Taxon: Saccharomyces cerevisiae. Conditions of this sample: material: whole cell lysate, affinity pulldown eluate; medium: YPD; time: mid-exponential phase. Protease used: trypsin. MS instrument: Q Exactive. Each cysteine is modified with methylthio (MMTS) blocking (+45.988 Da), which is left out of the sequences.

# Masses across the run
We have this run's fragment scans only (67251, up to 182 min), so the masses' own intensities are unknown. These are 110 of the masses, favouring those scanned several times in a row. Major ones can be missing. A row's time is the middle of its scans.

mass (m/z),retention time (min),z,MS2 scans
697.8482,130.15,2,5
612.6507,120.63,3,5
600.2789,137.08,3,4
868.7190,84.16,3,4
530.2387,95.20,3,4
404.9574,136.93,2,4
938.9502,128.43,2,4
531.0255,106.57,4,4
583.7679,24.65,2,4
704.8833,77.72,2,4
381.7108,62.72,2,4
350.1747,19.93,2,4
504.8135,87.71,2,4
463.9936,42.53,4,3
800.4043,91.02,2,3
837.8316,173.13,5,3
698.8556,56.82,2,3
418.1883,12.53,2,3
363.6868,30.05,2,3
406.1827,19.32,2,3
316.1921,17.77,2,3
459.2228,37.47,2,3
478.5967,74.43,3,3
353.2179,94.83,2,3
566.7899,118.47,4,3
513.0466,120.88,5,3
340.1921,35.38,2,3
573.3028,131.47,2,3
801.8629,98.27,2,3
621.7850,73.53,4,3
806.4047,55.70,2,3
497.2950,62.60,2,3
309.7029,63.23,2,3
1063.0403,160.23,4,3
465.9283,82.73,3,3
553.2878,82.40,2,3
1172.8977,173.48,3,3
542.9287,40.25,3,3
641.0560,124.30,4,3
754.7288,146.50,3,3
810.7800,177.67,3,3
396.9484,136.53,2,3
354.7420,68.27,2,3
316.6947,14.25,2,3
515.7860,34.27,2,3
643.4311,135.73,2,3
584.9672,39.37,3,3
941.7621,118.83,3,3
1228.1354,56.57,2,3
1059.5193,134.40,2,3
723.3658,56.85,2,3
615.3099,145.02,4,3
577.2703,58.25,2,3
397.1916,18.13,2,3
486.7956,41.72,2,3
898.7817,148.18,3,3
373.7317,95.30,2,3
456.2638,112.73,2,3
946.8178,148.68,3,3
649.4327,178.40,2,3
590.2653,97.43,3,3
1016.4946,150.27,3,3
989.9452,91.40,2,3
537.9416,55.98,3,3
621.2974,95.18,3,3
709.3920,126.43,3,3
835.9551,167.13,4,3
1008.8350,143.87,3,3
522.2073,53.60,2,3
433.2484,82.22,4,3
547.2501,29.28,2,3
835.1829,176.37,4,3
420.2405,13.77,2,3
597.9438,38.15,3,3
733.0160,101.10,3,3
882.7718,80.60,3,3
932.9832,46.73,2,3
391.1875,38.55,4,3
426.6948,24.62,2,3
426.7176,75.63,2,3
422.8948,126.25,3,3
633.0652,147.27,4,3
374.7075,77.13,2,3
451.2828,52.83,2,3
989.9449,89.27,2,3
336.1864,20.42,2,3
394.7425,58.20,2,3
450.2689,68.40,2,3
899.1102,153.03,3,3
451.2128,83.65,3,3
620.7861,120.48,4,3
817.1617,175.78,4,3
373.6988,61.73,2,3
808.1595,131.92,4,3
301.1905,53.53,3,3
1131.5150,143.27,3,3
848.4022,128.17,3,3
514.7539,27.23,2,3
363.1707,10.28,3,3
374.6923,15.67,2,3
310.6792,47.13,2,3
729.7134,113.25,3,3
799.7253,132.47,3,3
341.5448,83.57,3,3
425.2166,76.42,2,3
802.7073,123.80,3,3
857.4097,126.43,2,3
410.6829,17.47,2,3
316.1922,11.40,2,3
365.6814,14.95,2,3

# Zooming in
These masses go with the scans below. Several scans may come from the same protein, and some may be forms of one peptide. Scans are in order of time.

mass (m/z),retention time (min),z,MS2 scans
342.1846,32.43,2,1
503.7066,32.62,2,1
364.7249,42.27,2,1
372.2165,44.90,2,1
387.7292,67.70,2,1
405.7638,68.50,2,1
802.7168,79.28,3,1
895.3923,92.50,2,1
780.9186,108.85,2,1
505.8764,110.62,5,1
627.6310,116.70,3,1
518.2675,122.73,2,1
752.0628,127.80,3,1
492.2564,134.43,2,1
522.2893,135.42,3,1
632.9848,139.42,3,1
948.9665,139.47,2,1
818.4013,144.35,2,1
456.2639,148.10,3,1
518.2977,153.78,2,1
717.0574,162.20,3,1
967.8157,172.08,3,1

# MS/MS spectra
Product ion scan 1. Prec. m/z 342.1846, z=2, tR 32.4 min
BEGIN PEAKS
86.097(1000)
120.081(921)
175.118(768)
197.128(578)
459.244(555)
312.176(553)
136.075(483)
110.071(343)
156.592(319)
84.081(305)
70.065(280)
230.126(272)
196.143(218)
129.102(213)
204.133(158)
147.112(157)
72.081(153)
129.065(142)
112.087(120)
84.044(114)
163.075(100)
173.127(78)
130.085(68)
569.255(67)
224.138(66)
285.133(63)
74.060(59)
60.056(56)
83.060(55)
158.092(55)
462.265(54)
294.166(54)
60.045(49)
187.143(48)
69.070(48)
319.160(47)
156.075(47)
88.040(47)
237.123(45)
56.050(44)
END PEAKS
Peak identities: none
Rank 1: none found

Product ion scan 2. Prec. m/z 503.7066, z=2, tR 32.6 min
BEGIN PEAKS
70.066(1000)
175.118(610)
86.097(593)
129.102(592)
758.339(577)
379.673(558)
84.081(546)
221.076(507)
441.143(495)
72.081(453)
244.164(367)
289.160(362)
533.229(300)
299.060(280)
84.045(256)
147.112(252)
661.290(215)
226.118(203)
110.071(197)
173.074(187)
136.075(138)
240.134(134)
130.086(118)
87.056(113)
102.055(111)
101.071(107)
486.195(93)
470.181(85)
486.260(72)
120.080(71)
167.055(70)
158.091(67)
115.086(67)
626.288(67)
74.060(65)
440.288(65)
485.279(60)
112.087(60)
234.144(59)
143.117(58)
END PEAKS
Peak identities:
  175.118 y(1)
  289.160 y(2)
  533.229 y(4)
  661.290 y(5)
  758.339 y(6)
  379.673 y(6)²⁺
  158.091 y(1)-NH3
  221.076 a(2)
  226.118 int PQ
  70.066 immonium P
  72.081 immonium V
  84.045 immonium E-H2O
  87.056 immonium N
  101.071 immonium Q
  102.055 immonium E
  112.087 immonium R-NH3
Rank 1: VCPQEDNR (prob. 0.99)

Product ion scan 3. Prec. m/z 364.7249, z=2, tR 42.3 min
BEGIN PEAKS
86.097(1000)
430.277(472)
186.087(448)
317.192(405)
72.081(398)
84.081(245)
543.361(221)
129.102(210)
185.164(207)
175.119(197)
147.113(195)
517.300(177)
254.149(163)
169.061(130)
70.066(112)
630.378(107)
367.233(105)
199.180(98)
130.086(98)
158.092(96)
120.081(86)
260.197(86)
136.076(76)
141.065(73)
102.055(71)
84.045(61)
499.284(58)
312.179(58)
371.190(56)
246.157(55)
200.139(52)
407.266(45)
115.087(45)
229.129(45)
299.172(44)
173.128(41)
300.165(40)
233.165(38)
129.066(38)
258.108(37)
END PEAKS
Peak identities:
  175.119 y(1)
  246.157 y(2)
  317.192 y(3)
  430.277 y(4)
  543.361 y(5)
  186.087 b(2)
  299.172 b(3)
  229.129 y(2)-NH3
  300.165 y(3)-NH3
  169.061 b(2)-NH3
  158.092 a(2)
  86.097 immonium L/I
Rank 1: ANIIAAR (prob. 0.99)

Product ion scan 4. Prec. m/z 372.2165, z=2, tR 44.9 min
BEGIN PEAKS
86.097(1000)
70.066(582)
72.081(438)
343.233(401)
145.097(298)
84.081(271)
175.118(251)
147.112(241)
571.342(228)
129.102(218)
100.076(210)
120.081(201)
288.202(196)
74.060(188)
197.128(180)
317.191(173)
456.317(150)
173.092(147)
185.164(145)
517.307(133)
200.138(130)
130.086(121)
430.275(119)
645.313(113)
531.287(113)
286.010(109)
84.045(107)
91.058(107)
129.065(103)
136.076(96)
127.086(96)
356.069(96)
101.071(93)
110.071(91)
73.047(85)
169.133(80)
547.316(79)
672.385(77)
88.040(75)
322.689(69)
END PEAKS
Peak identities:
  147.112 y(1)
  343.233 y(3)
  456.317 y(4)
  571.342 y(5)
  672.385 y(6)
  173.092 b(2)
  129.102 y(1)-H2O
  130.086 y(1)-NH3
  145.097 a(2)
  169.133 int PV-CO
  197.128 int PV
  70.066 immonium P
  72.081 immonium V
  74.060 immonium T
  84.081 immonium K-NH3
  86.097 immonium L/I
  88.040 immonium D
Rank 1: ATDLPVK (prob. 0.90)

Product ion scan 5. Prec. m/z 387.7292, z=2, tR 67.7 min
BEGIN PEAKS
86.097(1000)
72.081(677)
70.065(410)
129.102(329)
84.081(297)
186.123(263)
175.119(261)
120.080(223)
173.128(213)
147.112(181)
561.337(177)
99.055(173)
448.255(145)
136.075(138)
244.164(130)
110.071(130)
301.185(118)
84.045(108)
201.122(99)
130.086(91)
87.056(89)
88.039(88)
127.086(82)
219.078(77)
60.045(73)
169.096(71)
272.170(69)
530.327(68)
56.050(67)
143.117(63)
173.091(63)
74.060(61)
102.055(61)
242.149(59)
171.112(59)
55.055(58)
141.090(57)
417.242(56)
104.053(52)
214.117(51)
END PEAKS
Peak identities:
  147.112 y(1)
  244.164 y(2)
  301.185 y(3)
  448.255 y(4)
  561.337 y(5)
  214.117 b(2)
  129.102 y(1)-H2O
  130.086 y(1)-NH3
  87.056 a(1)
  186.123 a(2)
  70.065 immonium P
  72.081 immonium V
  84.081 immonium K-NH3
  86.097 immonium L/I
  120.080 immonium F
Rank 1: NVIFGPK (prob. 0.99)

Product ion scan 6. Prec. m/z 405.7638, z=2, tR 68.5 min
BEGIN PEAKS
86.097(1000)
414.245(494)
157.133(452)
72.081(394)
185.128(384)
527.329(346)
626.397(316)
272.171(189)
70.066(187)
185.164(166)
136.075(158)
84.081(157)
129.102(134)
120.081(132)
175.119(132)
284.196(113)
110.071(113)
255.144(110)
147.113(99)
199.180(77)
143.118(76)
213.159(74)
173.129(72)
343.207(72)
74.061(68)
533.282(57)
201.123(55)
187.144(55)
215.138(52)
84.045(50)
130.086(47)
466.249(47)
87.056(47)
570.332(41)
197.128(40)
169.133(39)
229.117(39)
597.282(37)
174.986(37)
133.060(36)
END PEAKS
Peak identities:
  175.119 y(1)
  272.171 y(2)
  343.207 y(3)
  414.245 y(4)
  527.329 y(5)
  626.397 y(6)
  185.128 b(2)
  284.196 b(3)
  255.144 y(2)-NH3
  157.133 a(2)
  185.164 int IV-CO
  213.159 int IV
  70.066 immonium P
  72.081 immonium V
  86.097 immonium L/I
Rank 1: AIVIAAPR (prob. 0.99)

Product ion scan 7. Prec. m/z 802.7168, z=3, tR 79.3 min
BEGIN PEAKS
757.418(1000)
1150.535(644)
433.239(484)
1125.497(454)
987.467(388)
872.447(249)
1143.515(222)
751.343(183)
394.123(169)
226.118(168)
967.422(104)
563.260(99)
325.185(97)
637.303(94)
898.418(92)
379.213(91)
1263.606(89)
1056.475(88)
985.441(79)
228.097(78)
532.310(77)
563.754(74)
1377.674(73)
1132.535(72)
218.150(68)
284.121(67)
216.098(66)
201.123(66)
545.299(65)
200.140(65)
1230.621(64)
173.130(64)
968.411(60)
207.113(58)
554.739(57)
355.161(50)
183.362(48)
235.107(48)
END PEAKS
Peak identities:
  218.150 y(2)
  433.239 y(4)
  532.310 y(5)
  757.418 y(7)
  379.213 y(7)²⁺
  872.447 y(8)
  987.467 y(9)
  1150.535 y(10)
  1263.606 y(11)
  637.303 b(6)
  751.343 b(7)
  898.418 b(8)
  985.441 b(9)
  1056.475 b(10)
  1143.515 b(11)
  200.140 y(2)-H2O
  201.123 y(2)-NH3
  1132.535 y(10)-H2O
  967.422 b(9)-H2O
  968.411 b(9)-NH3
  1125.497 b(11)-H2O
  563.260 b(11)-H2O²⁺
  563.754 b(11)-NH3²⁺
  207.113 int FS-CO
  216.098 int SQ
  226.118 int PQ
  235.107 int FS
  325.185 int PQV
  394.123 int YDD
Rank 1: VASHNQNFSASIYDDPQVSQAK (prob. 0.99)

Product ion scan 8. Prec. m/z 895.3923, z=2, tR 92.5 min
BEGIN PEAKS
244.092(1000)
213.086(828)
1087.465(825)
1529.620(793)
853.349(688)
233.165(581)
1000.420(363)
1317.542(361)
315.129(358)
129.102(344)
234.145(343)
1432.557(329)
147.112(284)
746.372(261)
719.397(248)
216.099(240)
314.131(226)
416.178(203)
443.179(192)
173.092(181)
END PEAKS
Peak identities:
  147.112 y(1)
  234.145 y(2)
  853.349 y(8)
  1000.420 y(9)
  1317.542 y(12)
  1432.557 y(13)
  1529.620 y(14)
  129.102 y(1)-H2O
  233.165 a(2)
  213.086 int PD
  216.099 int NE-CO
  244.092 int NE
  443.179 int PDTE
Rank 1: LFPDTESFSSNESDSK (prob. 0.99)

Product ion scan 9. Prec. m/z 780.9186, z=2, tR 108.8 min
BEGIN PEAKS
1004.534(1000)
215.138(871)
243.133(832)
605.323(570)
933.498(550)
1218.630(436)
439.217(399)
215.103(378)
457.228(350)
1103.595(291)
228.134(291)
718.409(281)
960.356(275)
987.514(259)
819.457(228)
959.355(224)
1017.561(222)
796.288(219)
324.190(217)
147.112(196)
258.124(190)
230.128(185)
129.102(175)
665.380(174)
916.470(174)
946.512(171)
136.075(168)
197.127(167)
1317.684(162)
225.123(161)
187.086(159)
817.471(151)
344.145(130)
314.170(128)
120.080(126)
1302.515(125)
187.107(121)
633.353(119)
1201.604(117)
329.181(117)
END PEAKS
Peak identities:
  147.112 y(1)
  633.353 y(6)
  817.471 y(8)
  946.512 y(9)
  1017.561 y(10)
  228.134 b(2)
  329.181 b(3)
  129.102 y(1)-H2O
Rank 1: LNTSQAEAIVNSVSK (prob. 0.90)
Probably co-isolated: ELVDVANTIGNSSLK, 2+, precursor 780.42. Ions: b(2) 243.133, b(4) 457.228, y(6) 605.323, y(7) 718.409, y(8) 819.457, y(9) 933.498, y(10) 1004.534, y(11) 1103.595, y(12) 1218.630

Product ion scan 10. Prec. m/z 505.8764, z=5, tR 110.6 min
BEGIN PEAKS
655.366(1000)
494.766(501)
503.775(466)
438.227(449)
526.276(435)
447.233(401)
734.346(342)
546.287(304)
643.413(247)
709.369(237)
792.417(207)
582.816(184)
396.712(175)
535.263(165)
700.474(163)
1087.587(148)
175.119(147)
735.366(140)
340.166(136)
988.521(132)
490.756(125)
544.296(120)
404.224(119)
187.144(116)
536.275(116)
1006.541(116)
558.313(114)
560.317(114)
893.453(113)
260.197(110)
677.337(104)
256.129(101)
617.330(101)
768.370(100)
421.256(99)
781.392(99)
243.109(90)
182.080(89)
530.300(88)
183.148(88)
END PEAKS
Peak identities:
  175.119 y(1)
  421.256 y(3)
  558.313 y(4)
  655.366 y(5)
  490.756 y(8)²⁺
  526.276 y(9)²⁺
  582.816 y(10)²⁺
  340.166 b(5)²⁺
  792.417 b(6)
  396.712 b(6)²⁺
  893.453 b(7)
  447.233 b(7)²⁺
  1006.541 b(8)
  503.775 b(8)²⁺
  560.317 b(9)²⁺
  438.227 b(7)-H2O²⁺
  494.766 b(8)-H2O²⁺
  243.109 int NQ
Rank 1: HREQQITLLNQLASTHPHFVR (prob. 0.99)

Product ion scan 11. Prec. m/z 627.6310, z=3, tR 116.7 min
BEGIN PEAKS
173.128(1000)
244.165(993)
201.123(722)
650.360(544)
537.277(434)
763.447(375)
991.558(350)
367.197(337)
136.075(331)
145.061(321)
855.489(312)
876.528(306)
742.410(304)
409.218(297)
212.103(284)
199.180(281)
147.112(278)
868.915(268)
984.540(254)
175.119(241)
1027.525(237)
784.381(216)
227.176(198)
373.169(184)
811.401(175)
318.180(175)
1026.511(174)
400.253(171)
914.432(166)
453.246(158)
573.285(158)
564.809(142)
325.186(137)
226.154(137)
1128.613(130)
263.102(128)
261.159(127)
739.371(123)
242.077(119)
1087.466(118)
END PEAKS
Peak identities:
  175.119 y(1)
  409.218 y(3)
  537.277 y(4)
  650.360 y(5)
  763.447 y(6)
  876.528 y(7)
  991.558 y(8)
  1128.613 y(9)
  564.809 y(9)²⁺
  739.371 y(12)²⁺
  811.401 y(14)²⁺
  868.915 y(15)²⁺
  145.061 b(2)
  242.077 b(3)-H2O
  136.075 immonium Y
Rank 1: GSN[Deamidated]GSFSDHDLLLQYAR (prob. 0.90)

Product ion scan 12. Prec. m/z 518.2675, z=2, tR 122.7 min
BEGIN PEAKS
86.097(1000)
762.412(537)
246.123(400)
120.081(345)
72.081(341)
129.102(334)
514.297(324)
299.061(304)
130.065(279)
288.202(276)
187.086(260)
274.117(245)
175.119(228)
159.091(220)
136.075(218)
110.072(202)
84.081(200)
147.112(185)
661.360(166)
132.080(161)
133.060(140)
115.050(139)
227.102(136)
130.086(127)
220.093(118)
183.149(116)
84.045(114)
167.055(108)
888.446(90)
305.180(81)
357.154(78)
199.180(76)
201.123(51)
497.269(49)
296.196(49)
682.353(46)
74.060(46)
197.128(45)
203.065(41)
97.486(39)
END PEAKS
Peak identities:
  175.119 y(1)
  288.202 y(2)
  514.297 y(4)
  661.360 y(5)
  762.412 y(6)
  274.117 b(2)
  497.269 y(4)-NH3
  357.154 b(3)-H2O
  246.123 a(2)
  227.102 int PE
  74.060 immonium T
  84.045 immonium E-H2O
  86.097 immonium L/I
  120.081 immonium F
  159.091 immonium W
Rank 1: SWTFPEIR (prob. 0.99)

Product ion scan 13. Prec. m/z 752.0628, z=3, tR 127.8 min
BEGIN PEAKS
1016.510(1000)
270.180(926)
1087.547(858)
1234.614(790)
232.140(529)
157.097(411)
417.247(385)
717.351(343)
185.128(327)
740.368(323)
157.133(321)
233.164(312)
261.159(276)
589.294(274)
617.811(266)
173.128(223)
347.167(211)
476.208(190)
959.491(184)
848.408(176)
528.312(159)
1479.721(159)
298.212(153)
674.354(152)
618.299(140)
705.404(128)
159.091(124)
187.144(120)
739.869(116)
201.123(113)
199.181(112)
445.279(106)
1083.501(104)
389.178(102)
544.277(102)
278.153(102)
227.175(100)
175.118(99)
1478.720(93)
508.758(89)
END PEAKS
Peak identities:
  278.153 y(2)
  1478.720 y(12)
  739.869 y(12)²⁺
  185.128 b(2)
  298.212 b(3)
  445.279 b(4)
  157.133 a(2)
  740.368 y(12)²⁺ M+1
  1479.721 y(12) M+1
Rank 1: AIIFISEPYQDNKDVIQMK via the M+2 peak (prob. 0.75)

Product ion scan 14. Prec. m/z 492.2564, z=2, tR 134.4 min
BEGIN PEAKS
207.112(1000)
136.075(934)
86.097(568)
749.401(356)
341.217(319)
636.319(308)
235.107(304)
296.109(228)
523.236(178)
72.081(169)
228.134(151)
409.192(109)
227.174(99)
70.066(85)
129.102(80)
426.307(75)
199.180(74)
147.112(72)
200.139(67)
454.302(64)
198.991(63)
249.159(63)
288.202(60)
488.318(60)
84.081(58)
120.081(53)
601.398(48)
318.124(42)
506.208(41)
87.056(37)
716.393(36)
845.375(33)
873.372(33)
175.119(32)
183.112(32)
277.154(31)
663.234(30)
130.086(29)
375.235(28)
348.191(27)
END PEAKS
Peak identities:
  147.112 y(1)
  296.109 y(2)
  409.192 y(3)
  523.236 y(4)
  636.319 y(5)
  749.401 y(6)
  235.107 b(2)
  348.191 b(3)
  129.102 y(1)-H2O
  130.086 y(1)-NH3
  506.208 y(4)-NH3
  207.112 a(2)
  199.180 int LL-CO
  200.139 int LN-CO
  227.174 int LL
  228.134 int LN
  249.159 int YL-CO
  277.154 int YL
  341.217 int LLN
  454.302 int LLNI
  84.081 immonium K-NH3
  86.097 immonium L/I
  87.056 immonium N
  136.075 immonium Y
Rank 1: AYLLNICK (prob. 0.99)

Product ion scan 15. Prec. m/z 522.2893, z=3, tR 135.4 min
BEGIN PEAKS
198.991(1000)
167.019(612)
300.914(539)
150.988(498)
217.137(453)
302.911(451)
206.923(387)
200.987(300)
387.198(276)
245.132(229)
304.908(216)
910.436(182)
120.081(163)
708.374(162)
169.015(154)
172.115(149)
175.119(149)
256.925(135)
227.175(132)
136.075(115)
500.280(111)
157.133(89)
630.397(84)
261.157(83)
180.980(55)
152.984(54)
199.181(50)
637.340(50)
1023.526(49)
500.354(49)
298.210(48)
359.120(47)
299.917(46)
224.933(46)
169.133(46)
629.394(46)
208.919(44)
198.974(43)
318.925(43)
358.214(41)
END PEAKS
Peak identities:
  175.119 y(1)
  387.198 y(3)
  500.280 y(4)
  637.340 y(5)
  708.374 y(6)
  910.436 y(8)
  1023.526 y(9)
  245.132 b(2)
  358.214 b(3)
  217.137 a(2)
  298.210 int LLA
Rank 1: MLLLALSDAHIPDR (prob. 0.99)

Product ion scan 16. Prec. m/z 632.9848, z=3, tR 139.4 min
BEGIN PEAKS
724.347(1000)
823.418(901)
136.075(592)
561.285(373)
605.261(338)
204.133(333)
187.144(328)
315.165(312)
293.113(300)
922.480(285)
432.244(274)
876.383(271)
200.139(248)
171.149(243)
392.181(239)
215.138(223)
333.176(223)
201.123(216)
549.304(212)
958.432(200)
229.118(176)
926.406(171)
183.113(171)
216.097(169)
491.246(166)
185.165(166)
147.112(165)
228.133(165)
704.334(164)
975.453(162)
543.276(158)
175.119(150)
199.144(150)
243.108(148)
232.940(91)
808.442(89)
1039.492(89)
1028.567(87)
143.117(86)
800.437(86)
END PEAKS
Peak identities:
  147.112 y(1)
  204.133 y(2)
  333.176 y(3)
  432.244 y(4)
  561.285 y(5)
  724.347 y(6)
  823.418 y(7)
  922.480 y(8)
  216.097 b(2)
  605.261 b(5)
  704.334 b(6)
  876.383 b(8)
  975.453 b(9)
  315.165 y(3)-H2O
  543.276 y(5)-H2O
  958.432 b(9)-NH3
  171.149 int VV-CO
  199.144 int VV
  200.139 int QV-CO
  201.123 int EV-CO
  228.133 int QV
  229.118 int EV
  243.108 int NQ
  293.113 int YE
  392.181 int VYE
  491.246 int VVYE
  136.075 immonium Y
Rank 1: NTFNQVGDVVVYEVEGK (prob. 0.99)

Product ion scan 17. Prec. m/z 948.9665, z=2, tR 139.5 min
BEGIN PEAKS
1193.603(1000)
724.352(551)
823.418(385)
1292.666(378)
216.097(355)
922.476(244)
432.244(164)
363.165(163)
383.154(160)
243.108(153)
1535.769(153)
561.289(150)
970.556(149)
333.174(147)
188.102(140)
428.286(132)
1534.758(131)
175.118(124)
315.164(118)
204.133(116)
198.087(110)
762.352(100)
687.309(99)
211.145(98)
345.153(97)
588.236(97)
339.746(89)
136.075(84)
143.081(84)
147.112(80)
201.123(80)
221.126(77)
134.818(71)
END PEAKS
The same neutral mass as scan 16, at another charge and at about the same time. Recurring here: scan 16's y(1), y(2), y(3), y(4), y(5), y(6), y(7) and y(8).
Peak identities:
  147.112 y(1)
  204.133 y(2)
  333.174 y(3)
  432.244 y(4)
  561.289 y(5)
  724.352 y(6)
  823.418 y(7)
  922.476 y(8)
  1193.603 y(11)
  1292.666 y(12)
  1534.758 y(14)
  216.097 b(2)
  363.165 b(3)
  315.164 y(3)-H2O
  198.087 b(2)-H2O
  345.153 b(3)-H2O
  588.236 b(5)-NH3
  687.309 b(6)-NH3
  188.102 a(2)
  243.108 int NQ
  136.075 immonium Y
  1535.769 y(14) M+1
Rank 1: NTFNQVGDVVVYEVEGK (prob. 0.99)

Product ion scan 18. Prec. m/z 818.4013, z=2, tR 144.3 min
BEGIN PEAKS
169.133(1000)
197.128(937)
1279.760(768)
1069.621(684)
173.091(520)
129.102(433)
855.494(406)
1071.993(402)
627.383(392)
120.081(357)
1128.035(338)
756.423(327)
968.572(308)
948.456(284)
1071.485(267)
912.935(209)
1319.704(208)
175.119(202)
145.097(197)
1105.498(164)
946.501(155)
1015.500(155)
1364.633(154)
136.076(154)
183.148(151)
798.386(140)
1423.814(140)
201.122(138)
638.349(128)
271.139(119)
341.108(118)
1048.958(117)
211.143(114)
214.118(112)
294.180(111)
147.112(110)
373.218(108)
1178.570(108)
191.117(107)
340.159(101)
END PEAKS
Peak identities:
  147.112 y(1)
  638.349 y(6)
  1015.500 y(9)
  1364.633 y(12)
  173.091 b(2)
  129.102 y(1)-H2O
  201.122 y(2)-NH3
  145.097 a(2)
  120.081 immonium F
  136.076 immonium Y
Rank 1: TAVSDFYDVYASVAK (prob. 0.90)

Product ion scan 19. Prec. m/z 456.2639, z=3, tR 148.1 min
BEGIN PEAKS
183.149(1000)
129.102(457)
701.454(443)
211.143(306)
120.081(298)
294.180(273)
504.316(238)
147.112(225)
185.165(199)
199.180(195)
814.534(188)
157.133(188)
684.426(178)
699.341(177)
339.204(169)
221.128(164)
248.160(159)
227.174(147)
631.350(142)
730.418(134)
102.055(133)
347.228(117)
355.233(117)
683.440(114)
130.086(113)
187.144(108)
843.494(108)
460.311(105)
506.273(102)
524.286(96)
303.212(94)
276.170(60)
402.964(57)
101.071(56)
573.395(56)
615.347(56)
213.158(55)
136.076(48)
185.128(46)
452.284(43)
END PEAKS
Peak identities:
  147.112 y(1)
  294.180 y(2)
  504.316 y(4)
  843.494 y(7)
  524.286 b(4)
  129.102 y(1)-H2O
  130.086 y(1)-NH3
  276.170 y(2)-H2O
  615.347 y(5)-H2O
  506.273 b(4)-H2O
  221.128 a(2)
  102.055 immonium E
  120.081 immonium F
Rank 1: TFKFPLEPIFK (prob. 0.90)

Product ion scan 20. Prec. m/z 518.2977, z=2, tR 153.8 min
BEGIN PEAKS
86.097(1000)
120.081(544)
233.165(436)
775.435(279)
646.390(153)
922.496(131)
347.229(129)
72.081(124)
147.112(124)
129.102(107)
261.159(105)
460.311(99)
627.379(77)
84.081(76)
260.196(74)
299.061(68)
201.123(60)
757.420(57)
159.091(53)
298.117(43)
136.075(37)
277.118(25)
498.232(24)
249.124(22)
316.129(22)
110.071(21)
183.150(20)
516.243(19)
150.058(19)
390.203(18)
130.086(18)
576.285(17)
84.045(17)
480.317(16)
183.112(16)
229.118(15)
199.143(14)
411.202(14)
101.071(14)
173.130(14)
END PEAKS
Peak identities:
  147.112 y(1)
  260.196 y(2)
  347.229 y(3)
  460.311 y(4)
  646.390 y(5)
  775.435 y(6)
  922.496 y(7)
  261.159 b(2)
  390.203 b(3)
  576.285 b(4)
  129.102 y(1)-H2O
  130.086 y(1)-NH3
  757.420 y(6)-H2O
  233.165 a(2)
  173.130 int LS-CO
  183.112 int LS-H2O
  201.123 int LS
  249.124 int FE-CO
  277.118 int FE
  298.117 int EW-H2O
  316.129 int EW
  516.243 int EWLS
  84.045 immonium E-H2O
  84.081 immonium K-NH3
  86.097 immonium L/I
  120.081 immonium F
  159.091 immonium W
Rank 1: LFEWLSLK (prob. 0.99)

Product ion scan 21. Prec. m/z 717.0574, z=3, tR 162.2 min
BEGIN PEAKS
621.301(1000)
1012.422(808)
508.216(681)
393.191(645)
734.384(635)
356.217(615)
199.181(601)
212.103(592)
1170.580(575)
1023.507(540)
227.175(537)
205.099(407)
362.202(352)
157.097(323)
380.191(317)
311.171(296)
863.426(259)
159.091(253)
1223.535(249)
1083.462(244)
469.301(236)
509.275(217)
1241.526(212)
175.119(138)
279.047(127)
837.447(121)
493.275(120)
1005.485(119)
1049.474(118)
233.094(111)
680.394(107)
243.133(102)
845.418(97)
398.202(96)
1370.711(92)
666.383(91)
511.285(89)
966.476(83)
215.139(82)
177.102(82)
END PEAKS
Peak identities:
  362.202 y(3)
  509.275 y(4)
  837.447 y(7)
  966.476 y(8)
  1023.507 y(9)
  1170.580 y(10)
  227.175 b(2)
  356.217 b(3)
  469.301 b(4)
  680.394 b(6)
  1005.485 y(9)-H2O
  199.181 a(2)
  311.171 int PNV
  398.202 int PNVS
  511.285 int PNVSI
Rank 1: IIEIPNVSIFGETNLFSQK (prob. 0.99)

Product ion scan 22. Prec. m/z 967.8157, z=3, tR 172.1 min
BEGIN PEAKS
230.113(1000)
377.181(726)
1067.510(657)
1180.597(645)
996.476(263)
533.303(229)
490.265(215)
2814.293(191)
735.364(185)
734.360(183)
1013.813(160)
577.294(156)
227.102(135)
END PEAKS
Peak identities:
  533.303 y(4)
  735.364 y(6)
  996.476 y(8)
  1067.510 y(9)
  1180.597 y(10)
  230.113 b(2)
  377.181 b(3)
  490.265 b(4)
  577.294 b(5)
  227.102 int PE
Rank 1: TQFISPEIENAYNTLLANFSDSWIK (prob. 0.90)

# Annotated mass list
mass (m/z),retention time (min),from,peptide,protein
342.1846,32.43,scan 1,unlabelled,-
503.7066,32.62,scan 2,VCPQEDNR,FRD1
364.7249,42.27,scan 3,ANIIAAR,CCT4
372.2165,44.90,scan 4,ATDLPVK,VPS29
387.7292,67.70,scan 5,NVIFGPK,TRE1
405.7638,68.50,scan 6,AIVIAAPR,TRE1
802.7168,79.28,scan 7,VASHNQNFSASIYDDPQVSQAK,SEN1
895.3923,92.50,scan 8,LFPDTESFSSNESDSK,FMP27
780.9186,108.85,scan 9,LNTSQAEAIVNSVSK,SEN1
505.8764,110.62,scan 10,HREQQITLLNQLASTHPHFVR,MYO1
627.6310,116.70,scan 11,GSN[Deamidated]GSFSDHDLLLQYAR,TRE1
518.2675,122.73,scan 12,SWTFPEIR,TRE1
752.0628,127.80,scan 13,AIIFISEPYQDNKDVIQMK via the M+2 peak (uncertain),"TRE1, if the peptide is right"
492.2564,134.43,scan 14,AYLLNICK,CCT4
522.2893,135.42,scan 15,MLLLALSDAHIPDR,VPS29
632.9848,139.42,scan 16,NTFNQVGDVVVYEVEGK,SEC11
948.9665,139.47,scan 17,NTFNQVGDVVVYEVEGK,SEC11
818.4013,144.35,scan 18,TAVSDFYDVYASVAK,SEN1
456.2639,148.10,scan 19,TFKFPLEPIFK,SEN1
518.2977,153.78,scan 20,LFEWLSLK,FMP27
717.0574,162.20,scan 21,IIEIPNVSIFGETNLFSQK,FMP27
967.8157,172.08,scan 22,TQFISPEIENAYNTLLANFSDSWIK,FMP27

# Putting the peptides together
- Scans 3 and 14: 2 peptides of T-complex protein 1 subunit delta (CCT4, P39078). These scans cover residues 23-29 and 269-276 of its 528 residues.
- Scans 4 and 15: 2 peptides of Vacuolar protein sorting-associated protein 29 (VPS29, P38759). These scans cover residues 1-21 of its 282 residues.
- Scans 5, 6, 11 and 12: 4 peptides of Uncharacterized protein TRE1 (TRE1, Q08919). These scans cover residues 137-153, 420-427, 716-722 and 733-740 of its 783 residues. Scan 13 may belong here too.
- Scans 7, 9, 18 and 19: 4 peptides of Helicase SEN1 (SEN1, Q00416). These scans cover residues 331-341, 1189-1203, 1335-1349 and 2079-2100 of its 2231 residues.
- Scans 8, 20, 21 and 22: 4 peptides of Protein FMP27, mitochondrial (FMP27, Q06179). These scans cover residues 366-384, 807-822, 1168-1192 and 2465-2472 of its 2628 residues.